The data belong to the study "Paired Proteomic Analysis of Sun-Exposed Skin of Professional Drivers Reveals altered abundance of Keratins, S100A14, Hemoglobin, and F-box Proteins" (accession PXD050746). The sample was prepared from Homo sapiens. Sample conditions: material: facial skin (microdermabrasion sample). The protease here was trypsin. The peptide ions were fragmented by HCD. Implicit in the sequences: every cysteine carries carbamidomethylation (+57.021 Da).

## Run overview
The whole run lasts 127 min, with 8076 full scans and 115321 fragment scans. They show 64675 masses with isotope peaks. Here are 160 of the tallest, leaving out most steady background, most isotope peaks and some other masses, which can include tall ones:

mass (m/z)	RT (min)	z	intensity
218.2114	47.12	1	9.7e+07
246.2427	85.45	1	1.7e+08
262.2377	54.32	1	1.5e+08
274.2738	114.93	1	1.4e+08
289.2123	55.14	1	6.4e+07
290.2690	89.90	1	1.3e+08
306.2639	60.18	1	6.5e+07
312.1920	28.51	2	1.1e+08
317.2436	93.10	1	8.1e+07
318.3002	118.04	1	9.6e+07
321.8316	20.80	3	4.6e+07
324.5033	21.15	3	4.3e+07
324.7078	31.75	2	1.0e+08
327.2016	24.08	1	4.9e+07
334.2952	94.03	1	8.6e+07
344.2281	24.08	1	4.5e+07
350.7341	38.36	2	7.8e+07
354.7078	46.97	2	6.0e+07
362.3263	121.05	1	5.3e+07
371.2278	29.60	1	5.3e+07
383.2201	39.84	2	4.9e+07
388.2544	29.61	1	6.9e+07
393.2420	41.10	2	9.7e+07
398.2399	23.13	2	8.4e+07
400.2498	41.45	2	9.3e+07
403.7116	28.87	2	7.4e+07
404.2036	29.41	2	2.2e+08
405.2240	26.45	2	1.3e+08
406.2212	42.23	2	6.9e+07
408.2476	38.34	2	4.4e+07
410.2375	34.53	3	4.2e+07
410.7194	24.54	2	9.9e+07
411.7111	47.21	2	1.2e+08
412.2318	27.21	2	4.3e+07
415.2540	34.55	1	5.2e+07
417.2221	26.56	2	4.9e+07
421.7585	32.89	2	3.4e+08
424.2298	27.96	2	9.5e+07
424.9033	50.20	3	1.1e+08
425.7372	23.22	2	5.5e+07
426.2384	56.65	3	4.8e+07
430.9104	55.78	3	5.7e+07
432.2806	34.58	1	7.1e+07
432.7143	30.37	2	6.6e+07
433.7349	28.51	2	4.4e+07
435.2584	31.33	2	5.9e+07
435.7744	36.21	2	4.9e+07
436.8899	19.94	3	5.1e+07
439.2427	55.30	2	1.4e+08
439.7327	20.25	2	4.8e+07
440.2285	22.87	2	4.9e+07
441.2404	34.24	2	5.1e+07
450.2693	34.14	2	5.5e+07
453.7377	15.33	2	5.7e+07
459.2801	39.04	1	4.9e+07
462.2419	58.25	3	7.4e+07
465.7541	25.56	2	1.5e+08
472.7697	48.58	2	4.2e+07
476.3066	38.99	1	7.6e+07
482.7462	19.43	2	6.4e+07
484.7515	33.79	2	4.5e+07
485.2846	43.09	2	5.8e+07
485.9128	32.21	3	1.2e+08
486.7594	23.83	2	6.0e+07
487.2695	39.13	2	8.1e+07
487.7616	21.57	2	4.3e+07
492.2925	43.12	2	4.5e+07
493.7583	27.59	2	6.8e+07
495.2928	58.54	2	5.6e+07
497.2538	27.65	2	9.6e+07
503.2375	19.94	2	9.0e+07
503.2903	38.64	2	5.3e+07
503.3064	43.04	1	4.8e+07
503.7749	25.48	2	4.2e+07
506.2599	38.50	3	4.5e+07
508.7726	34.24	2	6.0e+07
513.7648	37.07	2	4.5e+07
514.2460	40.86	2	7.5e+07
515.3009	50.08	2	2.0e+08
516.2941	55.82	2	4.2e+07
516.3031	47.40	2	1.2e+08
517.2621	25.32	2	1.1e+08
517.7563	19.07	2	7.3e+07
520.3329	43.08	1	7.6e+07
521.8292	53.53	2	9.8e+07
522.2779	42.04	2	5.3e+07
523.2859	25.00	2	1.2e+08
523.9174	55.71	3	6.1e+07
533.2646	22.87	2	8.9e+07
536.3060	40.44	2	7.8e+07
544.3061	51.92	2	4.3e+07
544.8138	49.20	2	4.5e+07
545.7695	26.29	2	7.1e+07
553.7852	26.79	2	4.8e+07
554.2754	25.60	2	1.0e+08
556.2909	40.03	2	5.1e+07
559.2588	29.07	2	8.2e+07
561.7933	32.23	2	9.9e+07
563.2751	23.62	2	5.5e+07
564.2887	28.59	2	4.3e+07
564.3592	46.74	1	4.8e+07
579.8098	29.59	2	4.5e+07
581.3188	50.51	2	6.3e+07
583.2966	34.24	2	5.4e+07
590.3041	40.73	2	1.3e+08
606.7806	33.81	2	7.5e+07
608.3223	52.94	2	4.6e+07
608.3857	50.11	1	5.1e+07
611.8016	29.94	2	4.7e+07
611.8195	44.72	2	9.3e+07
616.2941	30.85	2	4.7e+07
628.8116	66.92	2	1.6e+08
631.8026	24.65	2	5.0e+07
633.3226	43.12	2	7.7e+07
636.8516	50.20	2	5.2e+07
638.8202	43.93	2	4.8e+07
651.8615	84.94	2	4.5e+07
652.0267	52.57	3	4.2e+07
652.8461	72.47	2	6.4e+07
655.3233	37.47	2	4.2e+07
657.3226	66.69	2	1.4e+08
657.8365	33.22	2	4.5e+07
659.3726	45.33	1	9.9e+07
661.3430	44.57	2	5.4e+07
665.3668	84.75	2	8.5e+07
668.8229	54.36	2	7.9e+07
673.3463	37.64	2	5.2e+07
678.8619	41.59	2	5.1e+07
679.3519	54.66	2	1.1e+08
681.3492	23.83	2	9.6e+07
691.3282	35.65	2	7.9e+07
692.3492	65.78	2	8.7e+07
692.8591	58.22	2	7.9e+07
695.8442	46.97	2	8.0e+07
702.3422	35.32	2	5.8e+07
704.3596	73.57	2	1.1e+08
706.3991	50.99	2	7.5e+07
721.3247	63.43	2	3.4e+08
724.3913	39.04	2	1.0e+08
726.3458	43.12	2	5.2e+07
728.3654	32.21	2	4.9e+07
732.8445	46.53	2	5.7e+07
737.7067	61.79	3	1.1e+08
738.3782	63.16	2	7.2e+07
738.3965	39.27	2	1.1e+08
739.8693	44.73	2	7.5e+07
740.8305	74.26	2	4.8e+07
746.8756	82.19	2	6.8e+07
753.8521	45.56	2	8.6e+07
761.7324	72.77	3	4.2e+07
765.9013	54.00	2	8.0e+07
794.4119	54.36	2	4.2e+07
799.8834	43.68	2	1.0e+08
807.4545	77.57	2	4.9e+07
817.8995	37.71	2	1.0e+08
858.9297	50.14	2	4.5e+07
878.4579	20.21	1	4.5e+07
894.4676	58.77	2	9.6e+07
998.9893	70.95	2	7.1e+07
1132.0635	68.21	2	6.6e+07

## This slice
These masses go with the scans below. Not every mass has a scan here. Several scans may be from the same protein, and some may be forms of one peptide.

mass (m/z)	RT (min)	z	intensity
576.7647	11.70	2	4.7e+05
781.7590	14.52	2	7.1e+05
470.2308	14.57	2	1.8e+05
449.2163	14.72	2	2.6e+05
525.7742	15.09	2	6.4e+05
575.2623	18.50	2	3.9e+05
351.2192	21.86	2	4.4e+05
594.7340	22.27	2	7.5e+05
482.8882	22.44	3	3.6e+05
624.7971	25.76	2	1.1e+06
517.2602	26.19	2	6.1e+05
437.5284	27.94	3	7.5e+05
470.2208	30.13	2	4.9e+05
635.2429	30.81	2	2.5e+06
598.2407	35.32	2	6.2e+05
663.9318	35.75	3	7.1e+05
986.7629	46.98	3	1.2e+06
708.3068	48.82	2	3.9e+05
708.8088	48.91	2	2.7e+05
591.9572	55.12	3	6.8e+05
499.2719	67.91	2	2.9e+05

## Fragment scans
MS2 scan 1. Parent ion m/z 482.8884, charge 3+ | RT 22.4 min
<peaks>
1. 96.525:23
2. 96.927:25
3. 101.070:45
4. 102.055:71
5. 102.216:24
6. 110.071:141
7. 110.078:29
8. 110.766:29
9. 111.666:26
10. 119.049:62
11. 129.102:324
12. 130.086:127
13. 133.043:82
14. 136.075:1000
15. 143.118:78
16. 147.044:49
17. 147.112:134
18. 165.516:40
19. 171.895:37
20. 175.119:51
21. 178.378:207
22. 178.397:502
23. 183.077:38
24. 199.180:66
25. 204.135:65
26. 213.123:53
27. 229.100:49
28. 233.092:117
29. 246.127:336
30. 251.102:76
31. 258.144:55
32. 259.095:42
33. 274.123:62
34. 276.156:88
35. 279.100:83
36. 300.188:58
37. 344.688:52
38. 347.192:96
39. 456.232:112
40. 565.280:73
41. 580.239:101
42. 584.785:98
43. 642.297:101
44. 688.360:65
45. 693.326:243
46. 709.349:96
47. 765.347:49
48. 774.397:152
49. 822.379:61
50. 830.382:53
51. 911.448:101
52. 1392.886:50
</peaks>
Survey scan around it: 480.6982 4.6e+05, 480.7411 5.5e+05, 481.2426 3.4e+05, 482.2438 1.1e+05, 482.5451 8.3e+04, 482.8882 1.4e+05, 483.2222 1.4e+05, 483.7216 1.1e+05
Top hit: YDAGEHGLQEAEK (0.99)
Source protein: Ubiquitin carboxyl-terminal hydrolase 7 (USP7, Q93009)
Peak identities:
immonium Q 101.070
immonium E 102.055
immonium H 110.071
y1-H2O 129.102
y1-NH3 130.086
immonium Y 136.075
y1 147.112
a2 251.102
y2-H2O 258.144
y2 276.156
b2 279.100
y3 347.192
y8^2+ 456.232
y11^2+ 584.785
y12^2+ 642.297
y7 774.397
y8 911.448

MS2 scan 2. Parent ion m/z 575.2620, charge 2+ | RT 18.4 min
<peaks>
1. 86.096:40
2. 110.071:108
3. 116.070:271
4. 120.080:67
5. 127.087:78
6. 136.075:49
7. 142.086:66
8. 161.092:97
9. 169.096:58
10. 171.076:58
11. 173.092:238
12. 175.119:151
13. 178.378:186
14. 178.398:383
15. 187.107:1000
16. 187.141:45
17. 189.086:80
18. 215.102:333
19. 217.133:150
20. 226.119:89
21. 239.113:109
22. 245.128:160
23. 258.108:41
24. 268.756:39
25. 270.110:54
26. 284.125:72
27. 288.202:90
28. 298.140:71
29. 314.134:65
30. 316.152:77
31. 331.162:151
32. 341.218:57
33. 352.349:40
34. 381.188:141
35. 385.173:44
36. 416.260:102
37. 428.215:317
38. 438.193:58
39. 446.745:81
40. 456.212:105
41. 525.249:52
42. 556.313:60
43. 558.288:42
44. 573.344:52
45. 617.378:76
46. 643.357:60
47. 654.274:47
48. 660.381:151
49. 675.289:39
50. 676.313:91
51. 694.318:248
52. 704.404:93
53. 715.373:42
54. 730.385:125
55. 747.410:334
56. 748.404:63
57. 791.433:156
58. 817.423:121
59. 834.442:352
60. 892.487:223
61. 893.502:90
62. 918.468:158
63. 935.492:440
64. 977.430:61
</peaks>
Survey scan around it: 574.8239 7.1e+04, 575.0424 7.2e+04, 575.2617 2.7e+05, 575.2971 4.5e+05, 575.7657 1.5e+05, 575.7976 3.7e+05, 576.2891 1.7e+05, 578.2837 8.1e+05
Top hit: HTAAPTDPADGP (0.80)
Source protein: Proteolipid protein 2 (PLP2, Q04941), if the peptide is right
Peak identities:
immonium H 110.071
y1 116.070
y2 173.092
b2 239.113
y3-H2O 270.110
b4 381.188
y5-H2O 438.193
y5 456.212
y7-H2O 654.274
b7-H2O 676.313
b7 694.318
b10 977.430

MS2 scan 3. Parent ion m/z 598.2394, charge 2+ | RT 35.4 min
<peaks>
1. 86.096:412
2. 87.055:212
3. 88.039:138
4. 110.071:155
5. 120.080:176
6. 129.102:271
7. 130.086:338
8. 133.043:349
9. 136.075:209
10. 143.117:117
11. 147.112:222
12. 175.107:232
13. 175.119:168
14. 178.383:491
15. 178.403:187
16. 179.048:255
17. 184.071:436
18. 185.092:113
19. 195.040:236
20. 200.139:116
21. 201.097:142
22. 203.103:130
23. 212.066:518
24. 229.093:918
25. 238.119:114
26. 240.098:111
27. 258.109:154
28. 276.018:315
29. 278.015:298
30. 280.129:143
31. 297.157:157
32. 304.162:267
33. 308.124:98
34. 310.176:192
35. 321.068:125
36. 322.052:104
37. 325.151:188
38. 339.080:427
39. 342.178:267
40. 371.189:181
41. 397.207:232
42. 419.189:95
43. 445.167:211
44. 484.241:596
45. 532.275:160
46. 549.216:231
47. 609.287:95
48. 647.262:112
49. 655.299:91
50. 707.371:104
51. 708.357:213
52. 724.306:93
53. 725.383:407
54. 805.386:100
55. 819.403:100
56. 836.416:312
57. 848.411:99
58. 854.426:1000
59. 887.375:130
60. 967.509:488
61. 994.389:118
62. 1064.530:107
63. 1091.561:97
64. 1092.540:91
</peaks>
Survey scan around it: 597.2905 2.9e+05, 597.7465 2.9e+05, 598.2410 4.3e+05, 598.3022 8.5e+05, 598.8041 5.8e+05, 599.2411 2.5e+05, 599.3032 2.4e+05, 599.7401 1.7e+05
Top hit: TTCFHPICC (0.70)
Source protein: Keratin-associated protein 4-3 (KRTAP4-3, Q9BYR4) (or a close relative), if the peptide is right
Peak identities:
immonium L/I 86.096
immonium H 110.071
immonium F 120.080
immonium C(cam) 133.043
a2 175.107
y1 179.048
b2-H2O 185.092
b2 203.103
y2-H2O 321.068
y2 339.080
y4 549.216
b5 647.262

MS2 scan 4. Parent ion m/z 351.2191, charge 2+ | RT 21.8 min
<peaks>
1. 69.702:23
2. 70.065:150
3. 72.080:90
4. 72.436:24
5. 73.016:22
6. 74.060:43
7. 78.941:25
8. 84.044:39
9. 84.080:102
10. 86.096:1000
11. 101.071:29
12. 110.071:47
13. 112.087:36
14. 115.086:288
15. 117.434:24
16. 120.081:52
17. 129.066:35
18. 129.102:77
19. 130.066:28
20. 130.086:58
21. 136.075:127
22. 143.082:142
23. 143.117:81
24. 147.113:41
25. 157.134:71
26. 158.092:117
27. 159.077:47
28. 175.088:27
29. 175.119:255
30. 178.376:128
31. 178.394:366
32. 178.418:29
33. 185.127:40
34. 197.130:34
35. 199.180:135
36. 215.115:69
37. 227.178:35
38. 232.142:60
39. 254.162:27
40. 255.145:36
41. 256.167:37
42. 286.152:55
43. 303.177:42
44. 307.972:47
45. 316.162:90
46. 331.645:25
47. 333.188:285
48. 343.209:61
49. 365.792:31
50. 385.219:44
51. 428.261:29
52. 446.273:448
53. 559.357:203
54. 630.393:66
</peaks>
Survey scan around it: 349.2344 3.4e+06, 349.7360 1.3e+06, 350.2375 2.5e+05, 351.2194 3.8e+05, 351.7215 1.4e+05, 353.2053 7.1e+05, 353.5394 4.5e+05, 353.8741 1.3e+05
Top hit: AALLTGR (0.99)
Source protein: Arylsulfatase A (ARSA, P15289) (or a close relative)
Peak identities:
immonium T 74.060
immonium L/I 86.096
immonium R-NH3 112.087
a2 115.086
b2 143.082
internal-AL-CO 157.134
y1-NH3 158.092
internal-TG 159.077
y1 175.119
internal-AL 185.127
y2-NH3 215.115
y2 232.142
b3 256.167
y3-NH3 316.162
y3 333.188
y4-H2O 428.261
y4 446.273
y5 559.357
y6 630.393

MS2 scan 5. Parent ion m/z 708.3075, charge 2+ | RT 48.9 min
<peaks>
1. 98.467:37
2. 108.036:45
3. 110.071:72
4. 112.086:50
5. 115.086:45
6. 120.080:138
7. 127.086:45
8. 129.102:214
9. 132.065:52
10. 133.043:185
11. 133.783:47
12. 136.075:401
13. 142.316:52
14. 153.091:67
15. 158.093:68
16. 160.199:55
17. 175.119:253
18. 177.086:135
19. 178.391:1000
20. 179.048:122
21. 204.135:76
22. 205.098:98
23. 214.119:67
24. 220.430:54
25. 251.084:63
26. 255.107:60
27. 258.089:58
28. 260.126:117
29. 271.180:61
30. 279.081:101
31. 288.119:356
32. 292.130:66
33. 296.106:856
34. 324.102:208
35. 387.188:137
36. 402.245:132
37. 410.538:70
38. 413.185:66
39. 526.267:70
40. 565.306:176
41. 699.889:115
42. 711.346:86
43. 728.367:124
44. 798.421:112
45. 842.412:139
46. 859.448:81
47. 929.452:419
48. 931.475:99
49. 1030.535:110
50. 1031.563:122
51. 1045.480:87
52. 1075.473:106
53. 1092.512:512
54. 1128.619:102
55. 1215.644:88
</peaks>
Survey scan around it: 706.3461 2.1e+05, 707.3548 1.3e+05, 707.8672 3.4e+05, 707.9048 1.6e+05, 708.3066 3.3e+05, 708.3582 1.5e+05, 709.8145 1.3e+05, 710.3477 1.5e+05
Top hit: CYYSNYYGGLR (0.99)
Source protein: Keratin-associated protein 20-2 (KRTAP20-2, Q3LI61) (or a close relative)
Peak identities:
immonium R-NH3 112.086
a1 133.043
immonium Y 136.075
y1-NH3 158.093
y1 175.119
y2-NH3 271.180
a2 296.106
b2 324.102
y4 402.245
y5 565.306
y6-NH3 711.346
y6 728.367
y7 842.412
y8 929.452
y9-NH3 1075.473
y9 1092.512

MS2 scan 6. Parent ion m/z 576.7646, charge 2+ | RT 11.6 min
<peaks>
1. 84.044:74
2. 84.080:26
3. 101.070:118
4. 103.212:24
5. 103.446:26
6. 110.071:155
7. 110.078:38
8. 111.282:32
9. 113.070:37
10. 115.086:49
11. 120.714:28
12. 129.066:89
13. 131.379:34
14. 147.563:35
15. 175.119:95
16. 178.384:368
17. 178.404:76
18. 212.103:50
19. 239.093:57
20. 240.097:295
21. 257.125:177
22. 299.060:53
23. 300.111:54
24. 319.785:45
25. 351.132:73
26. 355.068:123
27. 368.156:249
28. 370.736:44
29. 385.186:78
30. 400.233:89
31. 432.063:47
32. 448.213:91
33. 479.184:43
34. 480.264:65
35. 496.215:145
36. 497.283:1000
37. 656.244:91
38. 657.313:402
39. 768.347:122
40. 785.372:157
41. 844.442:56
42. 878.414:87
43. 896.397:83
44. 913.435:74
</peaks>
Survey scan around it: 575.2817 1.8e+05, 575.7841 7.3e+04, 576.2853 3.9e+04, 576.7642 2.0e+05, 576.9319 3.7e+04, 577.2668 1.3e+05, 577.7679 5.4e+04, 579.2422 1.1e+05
Top hit: (-17.03)-QQQQCPPQR (0.99)
Source protein: Small proline-rich protein 4 (SPRR4, Q96PI1)
Peak identities:
a1 84.044
immonium Q 101.070
y1 175.119
a2 212.103
b2 240.097
internal-QQ 257.125
b3-NH3 351.132
b3 368.156
internal-QQQ 385.186
y3 400.233
b4-NH3 479.184
b4 496.215
y4 497.283
b5 656.244
y5 657.313
y6-NH3 768.347
y6 785.372
y7-NH3 896.397
y7 913.435

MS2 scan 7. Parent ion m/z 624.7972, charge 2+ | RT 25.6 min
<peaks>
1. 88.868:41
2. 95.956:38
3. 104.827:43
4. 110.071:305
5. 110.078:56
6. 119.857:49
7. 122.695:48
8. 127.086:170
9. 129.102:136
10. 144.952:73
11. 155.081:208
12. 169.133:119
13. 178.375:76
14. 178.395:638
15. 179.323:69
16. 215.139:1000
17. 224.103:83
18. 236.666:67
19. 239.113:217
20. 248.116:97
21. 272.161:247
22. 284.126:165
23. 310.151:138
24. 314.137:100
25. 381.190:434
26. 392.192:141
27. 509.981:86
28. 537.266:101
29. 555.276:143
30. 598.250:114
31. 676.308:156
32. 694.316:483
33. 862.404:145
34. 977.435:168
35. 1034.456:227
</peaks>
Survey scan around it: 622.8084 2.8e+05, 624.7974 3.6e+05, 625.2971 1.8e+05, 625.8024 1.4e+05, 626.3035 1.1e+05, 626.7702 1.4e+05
Top hit: HTAAPTDPADGPV (0.99)
Source protein: Proteolipid protein 2 (PLP2, Q04941)
Peak identities:
immonium H 110.071
internal-GP-CO 127.086
internal-GP 155.081
y2 215.139
b2 239.113
y3 272.161
internal-DPA 284.126
b3 310.151
internal-PTD 314.137
b4 381.190
y6-H2O 537.266
y6 555.276
b7-H2O 676.308
b7 694.316
b9 862.404
b10 977.435
b11 1034.456

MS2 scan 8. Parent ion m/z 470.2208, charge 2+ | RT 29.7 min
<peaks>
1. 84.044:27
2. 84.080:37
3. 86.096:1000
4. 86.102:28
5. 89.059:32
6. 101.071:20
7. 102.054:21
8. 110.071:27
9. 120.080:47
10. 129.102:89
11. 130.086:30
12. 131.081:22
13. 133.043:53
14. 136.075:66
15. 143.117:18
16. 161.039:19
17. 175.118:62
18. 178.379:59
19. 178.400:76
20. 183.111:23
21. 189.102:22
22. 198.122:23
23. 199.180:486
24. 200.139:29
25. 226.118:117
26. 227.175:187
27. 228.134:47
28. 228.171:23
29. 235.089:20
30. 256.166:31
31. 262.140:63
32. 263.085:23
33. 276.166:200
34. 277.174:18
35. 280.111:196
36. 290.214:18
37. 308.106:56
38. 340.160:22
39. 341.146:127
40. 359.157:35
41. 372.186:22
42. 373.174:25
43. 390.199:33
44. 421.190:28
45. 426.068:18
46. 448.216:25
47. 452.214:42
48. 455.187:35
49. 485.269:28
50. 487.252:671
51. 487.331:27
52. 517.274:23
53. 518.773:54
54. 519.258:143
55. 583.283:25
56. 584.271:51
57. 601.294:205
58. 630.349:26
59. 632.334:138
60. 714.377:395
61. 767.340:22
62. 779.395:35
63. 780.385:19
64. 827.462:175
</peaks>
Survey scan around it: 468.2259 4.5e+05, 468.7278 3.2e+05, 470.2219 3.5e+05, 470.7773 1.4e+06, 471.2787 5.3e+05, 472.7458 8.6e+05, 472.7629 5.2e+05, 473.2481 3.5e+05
Top hit: CFLAGDTR (0.85)
Source protein: Myeloperoxidase (MPO, P05164) (or a close relative)
Peak identities:
immonium L/I 86.096
immonium F 120.080
a1 133.043
y1 175.118
y2 276.166
a2 280.111
b2 308.106
b3 421.190
y4 448.216
y5 519.258
y6 632.334
y7 779.395

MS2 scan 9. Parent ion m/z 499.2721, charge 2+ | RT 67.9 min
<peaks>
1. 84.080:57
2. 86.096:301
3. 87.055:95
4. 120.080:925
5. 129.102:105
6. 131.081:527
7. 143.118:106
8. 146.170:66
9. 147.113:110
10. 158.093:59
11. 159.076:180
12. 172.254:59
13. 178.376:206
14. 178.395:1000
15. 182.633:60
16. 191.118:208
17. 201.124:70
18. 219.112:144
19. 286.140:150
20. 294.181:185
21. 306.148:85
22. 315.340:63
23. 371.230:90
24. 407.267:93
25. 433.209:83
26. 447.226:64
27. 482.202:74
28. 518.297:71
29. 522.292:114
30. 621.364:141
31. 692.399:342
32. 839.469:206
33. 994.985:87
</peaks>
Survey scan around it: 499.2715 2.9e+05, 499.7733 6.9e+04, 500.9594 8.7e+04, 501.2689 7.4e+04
Top hit: SAFAVDLFK (0.99)
Source protein: Serpin B5 (SERPINB5, P36952)
Peak identities:
immonium K-NH3 84.080
immonium L/I 86.096
immonium F 120.080
y1-H2O 129.102
a2 131.081
y1 147.113
b2 159.076
internal-AF-CO 191.118
internal-AF 219.112
internal-AVD 286.140
y2 294.181
b3 306.148
y3 407.267
internal-FAVD 433.209
y4 522.292
y5 621.364
y6 692.399
y7 839.469

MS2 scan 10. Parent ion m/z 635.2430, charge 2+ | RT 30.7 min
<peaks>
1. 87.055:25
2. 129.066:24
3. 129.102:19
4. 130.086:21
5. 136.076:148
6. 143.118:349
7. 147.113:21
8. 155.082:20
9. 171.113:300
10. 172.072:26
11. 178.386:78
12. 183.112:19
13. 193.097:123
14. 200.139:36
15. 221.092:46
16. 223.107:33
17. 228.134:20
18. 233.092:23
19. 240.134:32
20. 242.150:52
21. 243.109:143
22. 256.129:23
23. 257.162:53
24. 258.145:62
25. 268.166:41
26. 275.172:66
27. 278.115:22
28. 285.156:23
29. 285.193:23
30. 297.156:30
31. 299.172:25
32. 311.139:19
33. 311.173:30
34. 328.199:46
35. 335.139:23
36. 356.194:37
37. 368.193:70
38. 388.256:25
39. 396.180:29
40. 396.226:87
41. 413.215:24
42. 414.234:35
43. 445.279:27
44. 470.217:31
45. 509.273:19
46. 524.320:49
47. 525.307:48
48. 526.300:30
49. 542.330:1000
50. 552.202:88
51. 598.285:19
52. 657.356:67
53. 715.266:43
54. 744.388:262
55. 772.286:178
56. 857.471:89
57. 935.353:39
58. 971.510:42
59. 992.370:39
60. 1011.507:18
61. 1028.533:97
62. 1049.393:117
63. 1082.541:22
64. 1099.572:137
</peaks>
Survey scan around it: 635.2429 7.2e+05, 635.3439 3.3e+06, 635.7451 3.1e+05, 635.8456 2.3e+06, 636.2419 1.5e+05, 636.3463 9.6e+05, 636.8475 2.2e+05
Top hit: GYGGYGYGCCR (0.95)
Source protein: Keratin-associated protein 20-2 (KRTAP20-2, Q3LI61) (or a close relative)
Peak identities:
immonium Y 136.076
a2 193.097
b2 221.092
b3 278.115
b4 335.139
y4 552.202
y5 715.266
y6 772.286
y8 992.370
y9 1049.393

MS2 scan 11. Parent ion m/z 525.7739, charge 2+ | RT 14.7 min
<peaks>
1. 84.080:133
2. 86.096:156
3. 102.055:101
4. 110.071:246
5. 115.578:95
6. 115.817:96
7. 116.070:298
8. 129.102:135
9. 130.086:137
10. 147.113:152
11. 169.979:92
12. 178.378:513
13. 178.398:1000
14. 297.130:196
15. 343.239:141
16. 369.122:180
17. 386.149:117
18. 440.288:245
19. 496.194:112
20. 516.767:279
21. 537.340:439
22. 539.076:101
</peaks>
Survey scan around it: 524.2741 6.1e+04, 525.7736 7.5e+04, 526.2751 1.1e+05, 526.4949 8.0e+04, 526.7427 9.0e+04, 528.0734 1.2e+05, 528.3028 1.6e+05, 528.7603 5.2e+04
Top hit: QPCQPPPVK (0.99)
Source protein: Small proline-rich protein 4 (SPRR4, Q96PI1)
Peak identities:
immonium K-NH3 84.080
y1-H2O 129.102
y1-NH3 130.086
y1 147.113
y3 343.239
b3-NH3 369.122
b3 386.149
y4 440.288
b4-H2O 496.194
precursor-H2O^2+ 516.767
y5 537.340

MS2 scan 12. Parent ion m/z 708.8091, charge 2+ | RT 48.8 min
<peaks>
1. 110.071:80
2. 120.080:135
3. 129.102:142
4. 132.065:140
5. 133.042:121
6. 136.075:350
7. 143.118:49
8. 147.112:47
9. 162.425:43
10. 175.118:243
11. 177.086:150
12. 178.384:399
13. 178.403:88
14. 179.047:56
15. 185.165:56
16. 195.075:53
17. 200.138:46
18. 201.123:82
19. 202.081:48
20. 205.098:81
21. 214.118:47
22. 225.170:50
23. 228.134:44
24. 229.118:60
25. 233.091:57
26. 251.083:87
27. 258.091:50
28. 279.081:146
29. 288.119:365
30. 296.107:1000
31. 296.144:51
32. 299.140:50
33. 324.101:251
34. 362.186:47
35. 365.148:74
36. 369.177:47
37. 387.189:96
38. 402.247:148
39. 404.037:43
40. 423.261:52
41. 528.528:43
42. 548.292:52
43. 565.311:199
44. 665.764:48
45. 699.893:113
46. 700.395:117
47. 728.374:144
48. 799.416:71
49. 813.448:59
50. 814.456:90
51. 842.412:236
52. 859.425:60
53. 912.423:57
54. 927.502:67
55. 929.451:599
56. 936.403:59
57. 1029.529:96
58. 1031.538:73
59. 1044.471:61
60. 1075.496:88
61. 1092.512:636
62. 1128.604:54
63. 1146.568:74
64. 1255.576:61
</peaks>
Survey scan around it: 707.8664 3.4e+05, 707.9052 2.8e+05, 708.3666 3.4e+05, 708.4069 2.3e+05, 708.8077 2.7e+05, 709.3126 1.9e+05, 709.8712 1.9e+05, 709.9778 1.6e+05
Top hit: CYYSNYYGGLR with an M+1 precursor (0.99)
Source protein: Keratin-associated protein 20-2 (KRTAP20-2, Q3LI61) (or a close relative)
Peak identities:
a1 133.042
immonium Y 136.075
y1 175.118
internal-SN 202.081
internal-GGL 228.134
a2 296.107
b2 324.101
internal-YSN 365.148
y4 402.247
y5 565.311
y6 728.374
y7 842.412
y8-NH3 912.423
y8 929.451
y9-NH3 1075.496
y9 1092.512
y10 1255.576

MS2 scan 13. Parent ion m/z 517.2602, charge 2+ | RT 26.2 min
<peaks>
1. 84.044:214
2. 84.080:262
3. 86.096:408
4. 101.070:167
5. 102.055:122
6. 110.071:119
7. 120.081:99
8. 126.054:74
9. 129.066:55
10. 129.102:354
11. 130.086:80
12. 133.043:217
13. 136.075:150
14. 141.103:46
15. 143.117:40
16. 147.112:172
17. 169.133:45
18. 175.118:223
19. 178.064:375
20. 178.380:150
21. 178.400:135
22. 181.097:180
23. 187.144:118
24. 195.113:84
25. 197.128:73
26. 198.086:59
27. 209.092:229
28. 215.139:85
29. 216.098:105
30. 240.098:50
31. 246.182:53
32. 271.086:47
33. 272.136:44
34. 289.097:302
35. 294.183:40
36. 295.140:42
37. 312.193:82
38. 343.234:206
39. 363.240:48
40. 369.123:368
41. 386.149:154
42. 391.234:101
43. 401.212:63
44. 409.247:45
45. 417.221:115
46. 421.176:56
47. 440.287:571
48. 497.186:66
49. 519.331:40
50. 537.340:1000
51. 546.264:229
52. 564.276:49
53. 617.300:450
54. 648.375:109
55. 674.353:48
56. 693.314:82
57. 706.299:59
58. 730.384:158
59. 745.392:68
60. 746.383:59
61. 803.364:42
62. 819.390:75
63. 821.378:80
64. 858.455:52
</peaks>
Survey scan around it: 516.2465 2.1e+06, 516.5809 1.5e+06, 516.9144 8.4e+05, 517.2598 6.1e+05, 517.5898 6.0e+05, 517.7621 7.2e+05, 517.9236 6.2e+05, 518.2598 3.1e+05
Against scan 11, the neutral mass is about 17.03 Da lighter. Recurring here: that scan's y1, y3, y4 and y5. Shifted by that mass: scan 11's b3 to 369.123.
Top hit: (-17.03)-QPCQPPPVK (0.99)
Source protein: Small proline-rich protein 4 (SPRR4, Q96PI1)
Peak identities:
a1 84.044
immonium K-NH3 84.080
immonium Q 101.070
y1-H2O 129.102
y1-NH3 130.086
immonium C(cam) 133.043
y1 147.112
a2 181.097
b2 209.092
y2 246.182
internal-PPV 294.183
y3 343.234
b3 369.123
internal-PCQ 386.149
internal-PPPV 391.234
y4 440.287
b4 497.186
y5 537.340
y6-NH3 648.375

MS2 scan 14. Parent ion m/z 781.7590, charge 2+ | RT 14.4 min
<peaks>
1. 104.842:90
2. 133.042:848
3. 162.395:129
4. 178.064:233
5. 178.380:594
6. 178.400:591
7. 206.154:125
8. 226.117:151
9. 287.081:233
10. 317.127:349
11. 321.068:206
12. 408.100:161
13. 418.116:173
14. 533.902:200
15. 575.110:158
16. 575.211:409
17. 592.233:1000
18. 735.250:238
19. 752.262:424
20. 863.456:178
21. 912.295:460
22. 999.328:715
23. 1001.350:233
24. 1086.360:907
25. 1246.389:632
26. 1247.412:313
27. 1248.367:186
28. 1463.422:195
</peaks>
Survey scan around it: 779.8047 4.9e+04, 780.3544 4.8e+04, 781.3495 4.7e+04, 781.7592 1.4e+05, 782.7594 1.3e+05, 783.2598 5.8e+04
Top hit: VGCCSSCCPCCR (0.99)
Source protein: Small cysteine and glycine repeat-containing protein 1 (SCYGR1, A0A286YEY9) (or a close relative)
Peak identities:
immonium C(cam) 133.042
b3 317.127
internal-CC 321.068
internal-CCS 408.100
y4-NH3 575.211
y4 592.233
y5 752.262
y6 912.295
y7 999.328
y8 1086.360
y9 1246.389

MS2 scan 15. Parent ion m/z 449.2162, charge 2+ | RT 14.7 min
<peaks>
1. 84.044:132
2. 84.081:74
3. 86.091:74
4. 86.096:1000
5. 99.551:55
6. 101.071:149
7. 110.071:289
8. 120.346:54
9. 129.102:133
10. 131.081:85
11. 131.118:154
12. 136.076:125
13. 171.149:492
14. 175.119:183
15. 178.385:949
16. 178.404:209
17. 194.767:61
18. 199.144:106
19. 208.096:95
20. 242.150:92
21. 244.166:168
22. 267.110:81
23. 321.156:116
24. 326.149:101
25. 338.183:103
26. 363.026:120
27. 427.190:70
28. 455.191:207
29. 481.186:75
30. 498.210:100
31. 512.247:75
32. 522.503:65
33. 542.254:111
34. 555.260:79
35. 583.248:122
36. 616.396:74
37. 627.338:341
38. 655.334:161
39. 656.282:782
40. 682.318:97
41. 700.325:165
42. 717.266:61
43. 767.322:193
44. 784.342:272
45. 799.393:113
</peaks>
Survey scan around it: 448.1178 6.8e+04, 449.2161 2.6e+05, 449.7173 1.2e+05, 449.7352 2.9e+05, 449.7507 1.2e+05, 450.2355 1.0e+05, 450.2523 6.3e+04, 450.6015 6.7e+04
Top hit: IQGTCYR (0.99)
Source protein: Beta-defensin 1 (DEFB1, P60022)
Peak identities:
immonium Q-NH3 84.044
immonium L/I 86.096
immonium Q 101.071
immonium Y 136.076
y1 175.119
b2 242.150
y2-NH3 321.156
y2 338.183
y3-NH3 481.186
y3 498.210
y5 656.282
y6-NH3 767.322
y6 784.342

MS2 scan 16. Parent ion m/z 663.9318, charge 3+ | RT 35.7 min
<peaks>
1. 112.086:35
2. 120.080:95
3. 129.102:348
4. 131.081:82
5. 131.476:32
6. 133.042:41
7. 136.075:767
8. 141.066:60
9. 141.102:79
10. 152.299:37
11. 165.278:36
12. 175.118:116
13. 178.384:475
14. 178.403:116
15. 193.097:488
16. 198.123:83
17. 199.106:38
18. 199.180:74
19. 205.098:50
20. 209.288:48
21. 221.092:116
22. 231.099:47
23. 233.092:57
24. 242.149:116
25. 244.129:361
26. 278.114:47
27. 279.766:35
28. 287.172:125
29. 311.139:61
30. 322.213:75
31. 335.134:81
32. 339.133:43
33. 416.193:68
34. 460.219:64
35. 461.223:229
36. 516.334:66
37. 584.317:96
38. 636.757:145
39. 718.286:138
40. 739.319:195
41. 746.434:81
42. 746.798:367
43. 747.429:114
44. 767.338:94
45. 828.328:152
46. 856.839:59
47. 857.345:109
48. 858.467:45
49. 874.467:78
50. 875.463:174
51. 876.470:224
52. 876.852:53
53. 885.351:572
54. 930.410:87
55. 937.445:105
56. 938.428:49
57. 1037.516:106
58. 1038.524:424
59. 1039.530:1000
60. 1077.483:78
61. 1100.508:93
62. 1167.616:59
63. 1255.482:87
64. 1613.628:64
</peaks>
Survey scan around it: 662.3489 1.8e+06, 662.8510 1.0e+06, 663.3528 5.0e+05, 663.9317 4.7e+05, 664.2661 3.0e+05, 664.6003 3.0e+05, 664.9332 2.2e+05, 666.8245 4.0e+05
Against scan 10, this peptide measures about 720.30 Da heavier. Shared peaks include scan 10's b2, b3 and b4.
Top hit: GYGGYGYGCCRPSCYGR (0.90)
Source protein: Keratin-associated protein 20-2 (KRTAP20-2, Q3LI61) (or a close relative)
Peak identities:
immonium R-NH3 112.086
immonium C(cam) 133.042
immonium Y 136.075
y1 175.118
a2 193.097
b2 221.092
b3 278.114
b4 335.134
y10^2+ 636.757
b7 718.286
y6 739.319
y12^2+ 746.798
y13^2+ 828.328
y14^2+ 856.839
y14^2+ iso1 857.345
y15^2+ 885.351
y10-NH3 1255.482

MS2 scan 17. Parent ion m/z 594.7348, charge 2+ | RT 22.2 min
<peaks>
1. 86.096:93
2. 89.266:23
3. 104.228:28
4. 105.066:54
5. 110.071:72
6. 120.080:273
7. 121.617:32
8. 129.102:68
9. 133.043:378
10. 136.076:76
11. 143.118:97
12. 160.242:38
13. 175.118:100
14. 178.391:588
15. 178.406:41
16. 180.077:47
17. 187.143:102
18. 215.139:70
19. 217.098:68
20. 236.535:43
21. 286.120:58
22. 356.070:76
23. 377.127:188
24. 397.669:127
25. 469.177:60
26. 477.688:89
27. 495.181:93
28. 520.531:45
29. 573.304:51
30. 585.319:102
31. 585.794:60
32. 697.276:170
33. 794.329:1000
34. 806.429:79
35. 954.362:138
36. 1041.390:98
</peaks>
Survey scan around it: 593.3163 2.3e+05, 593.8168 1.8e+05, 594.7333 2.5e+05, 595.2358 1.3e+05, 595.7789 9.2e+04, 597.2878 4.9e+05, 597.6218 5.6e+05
Top hit: FSCPTTCCR (0.99)
Source protein: Keratin-associated protein 4-3 (KRTAP4-3, Q9BYR4) (or a close relative)
Peak identities:
immonium F 120.080
immonium C(cam) 133.043
y1 175.118
b2-H2O 217.098
b3-H2O 377.127
y6^2+ 397.669
y7^2+ 477.688
y3 495.181
y5 697.276
y6 794.329
y7 954.362
y8 1041.390

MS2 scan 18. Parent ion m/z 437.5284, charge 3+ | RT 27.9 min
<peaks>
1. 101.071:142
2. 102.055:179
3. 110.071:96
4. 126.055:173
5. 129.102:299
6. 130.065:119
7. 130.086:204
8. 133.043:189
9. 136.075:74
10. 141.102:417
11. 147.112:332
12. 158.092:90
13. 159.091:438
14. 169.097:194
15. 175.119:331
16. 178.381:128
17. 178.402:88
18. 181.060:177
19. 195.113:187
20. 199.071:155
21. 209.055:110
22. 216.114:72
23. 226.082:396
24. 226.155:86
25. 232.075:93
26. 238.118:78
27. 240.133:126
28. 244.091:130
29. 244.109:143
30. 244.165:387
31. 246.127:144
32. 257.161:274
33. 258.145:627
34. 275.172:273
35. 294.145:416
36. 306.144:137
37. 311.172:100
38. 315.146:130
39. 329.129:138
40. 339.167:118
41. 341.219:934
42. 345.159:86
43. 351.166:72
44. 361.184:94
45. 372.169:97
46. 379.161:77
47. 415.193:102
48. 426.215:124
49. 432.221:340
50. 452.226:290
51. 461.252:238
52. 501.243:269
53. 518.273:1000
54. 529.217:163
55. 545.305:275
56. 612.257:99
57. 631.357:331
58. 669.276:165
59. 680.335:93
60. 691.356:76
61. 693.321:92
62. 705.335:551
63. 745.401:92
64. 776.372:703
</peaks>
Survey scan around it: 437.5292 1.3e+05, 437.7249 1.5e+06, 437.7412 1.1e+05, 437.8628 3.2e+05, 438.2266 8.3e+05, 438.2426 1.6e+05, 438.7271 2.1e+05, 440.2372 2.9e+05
Top hit: GHGYGGLGCGYGR (0.90)
Source protein: Keratin-associated protein 20-2 (KRTAP20-2, Q3LI61) (or a close relative)
Peak identities:
immonium H 110.071
immonium C(cam) 133.043
immonium Y 136.075
y1-NH3 158.092
y1 175.119
y4 452.226
b6 529.217
y5 612.257
y6 669.276

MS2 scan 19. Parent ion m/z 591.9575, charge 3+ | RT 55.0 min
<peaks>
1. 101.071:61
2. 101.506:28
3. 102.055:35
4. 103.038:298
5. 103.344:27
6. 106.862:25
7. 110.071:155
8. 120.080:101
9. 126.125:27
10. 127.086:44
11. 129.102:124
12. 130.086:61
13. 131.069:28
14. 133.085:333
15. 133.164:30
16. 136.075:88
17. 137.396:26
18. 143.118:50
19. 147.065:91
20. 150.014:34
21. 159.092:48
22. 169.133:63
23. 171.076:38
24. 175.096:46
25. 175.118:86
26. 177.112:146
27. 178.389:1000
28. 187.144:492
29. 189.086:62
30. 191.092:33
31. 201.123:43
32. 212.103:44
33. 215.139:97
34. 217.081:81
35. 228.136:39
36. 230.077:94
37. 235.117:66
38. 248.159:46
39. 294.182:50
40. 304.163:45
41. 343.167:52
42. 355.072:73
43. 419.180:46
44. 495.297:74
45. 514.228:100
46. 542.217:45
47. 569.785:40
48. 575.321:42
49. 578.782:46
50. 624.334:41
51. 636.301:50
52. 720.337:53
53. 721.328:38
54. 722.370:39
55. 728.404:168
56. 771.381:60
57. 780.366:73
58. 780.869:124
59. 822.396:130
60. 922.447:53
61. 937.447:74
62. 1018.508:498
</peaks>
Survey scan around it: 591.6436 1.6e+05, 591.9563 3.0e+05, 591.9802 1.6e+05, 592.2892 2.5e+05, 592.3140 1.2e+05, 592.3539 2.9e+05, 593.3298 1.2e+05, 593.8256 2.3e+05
Top hit: TLTDTSHPVWNEAFR (0.90)
Source protein: Cytosolic phospholipase A2 delta (PLA2G4D, Q86XP0)
Peak identities:
immonium E 102.055
immonium H 110.071
immonium F 120.080
immonium W 159.092
y1 175.118
a2 187.144
b2 215.139
b10^2+ 569.785
y5 636.301
y12-NH3^2+ 721.328
y13^2+ 780.366
y13^2+ iso1 780.869
y6 822.396
y8 1018.508

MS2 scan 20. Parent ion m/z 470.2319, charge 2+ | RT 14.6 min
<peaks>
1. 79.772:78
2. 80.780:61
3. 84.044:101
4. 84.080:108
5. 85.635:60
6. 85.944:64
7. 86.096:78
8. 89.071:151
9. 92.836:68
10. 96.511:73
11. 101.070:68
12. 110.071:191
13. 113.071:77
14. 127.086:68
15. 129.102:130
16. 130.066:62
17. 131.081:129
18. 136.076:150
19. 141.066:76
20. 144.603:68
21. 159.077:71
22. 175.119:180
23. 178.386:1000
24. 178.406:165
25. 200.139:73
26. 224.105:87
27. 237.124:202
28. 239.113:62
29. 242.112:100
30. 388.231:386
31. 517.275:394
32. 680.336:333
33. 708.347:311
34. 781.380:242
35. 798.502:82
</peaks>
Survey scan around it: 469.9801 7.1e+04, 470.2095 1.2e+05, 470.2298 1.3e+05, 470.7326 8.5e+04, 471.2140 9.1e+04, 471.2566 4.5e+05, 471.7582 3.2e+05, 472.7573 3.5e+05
Top hit: GTTYEGGVR (0.99)
Source protein: Arylsulfatase A (ARSA, P15289)
Peak identities:
immonium E-H2O 84.044
a2 131.081
immonium Y 136.076
b2-H2O 141.066
b2 159.077
y1 175.119
b3-H2O 242.112
y4 388.231
y5 517.275
y6 680.336
y7 781.380

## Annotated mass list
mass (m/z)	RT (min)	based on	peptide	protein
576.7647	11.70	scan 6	(-17.03)-QQQQCPPQR	SPRR4
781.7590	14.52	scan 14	VGCCSSCCPCCR	SCYGR1 (or a close relative)
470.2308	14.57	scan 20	GTTYEGGVR	ARSA
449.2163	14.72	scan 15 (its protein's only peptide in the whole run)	IQGTCYR	DEFB1 (rests on one peptide)
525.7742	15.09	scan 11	QPCQPPPVK	SPRR4
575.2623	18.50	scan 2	HTAAPTDPADGP (uncertain)	PLP2, if the peptide is right
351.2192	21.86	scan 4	AALLTGR	ARSA (or a close relative)
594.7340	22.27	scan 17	FSCPTTCCR	KRTAP4-3 (or a close relative)
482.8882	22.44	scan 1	YDAGEHGLQEAEK	USP7
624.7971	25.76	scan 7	HTAAPTDPADGPV	PLP2
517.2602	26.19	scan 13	(-17.03)-QPCQPPPVK	SPRR4
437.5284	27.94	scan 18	GHGYGGLGCGYGR	KRTAP20-2 (or a close relative)
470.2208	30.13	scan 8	CFLAGDTR	MPO (or a close relative)
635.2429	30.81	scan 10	GYGGYGYGCCR	KRTAP20-2 (or a close relative)
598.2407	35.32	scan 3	TTCFHPICC (uncertain)	KRTAP4-3 (or a close relative), if the peptide is right
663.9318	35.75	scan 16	GYGGYGYGCCRPSCYGR	KRTAP20-2 (or a close relative)
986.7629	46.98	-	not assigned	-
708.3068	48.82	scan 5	CYYSNYYGGLR	KRTAP20-2 (or a close relative)
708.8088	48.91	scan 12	CYYSNYYGGLR with an M+1 precursor	KRTAP20-2 (or a close relative)
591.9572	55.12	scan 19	TLTDTSHPVWNEAFR	PLA2G4D
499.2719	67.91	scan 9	SAFAVDLFK	SERPINB5

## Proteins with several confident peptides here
- Scans 4 and 20: 2 peptides of Arylsulfatase A (ARSA, P15289). These scans cover residues 74-80 and 303-311 of its 507 residues. 1 of the peptides could also come from a close relative.
- Scans 5, 10, 12, 16 and 18: 4 peptides of Keratin-associated protein 20-2 (KRTAP20-2, Q3LI61). These scans cover residues 2-12 and 29-58 of its 65 residues.
- Scans 6, 11 and 13: 2 peptides of Small proline-rich protein 4 (SPRR4, Q96PI1). These scans cover residues 9-17 and 25-33 of its 79 residues.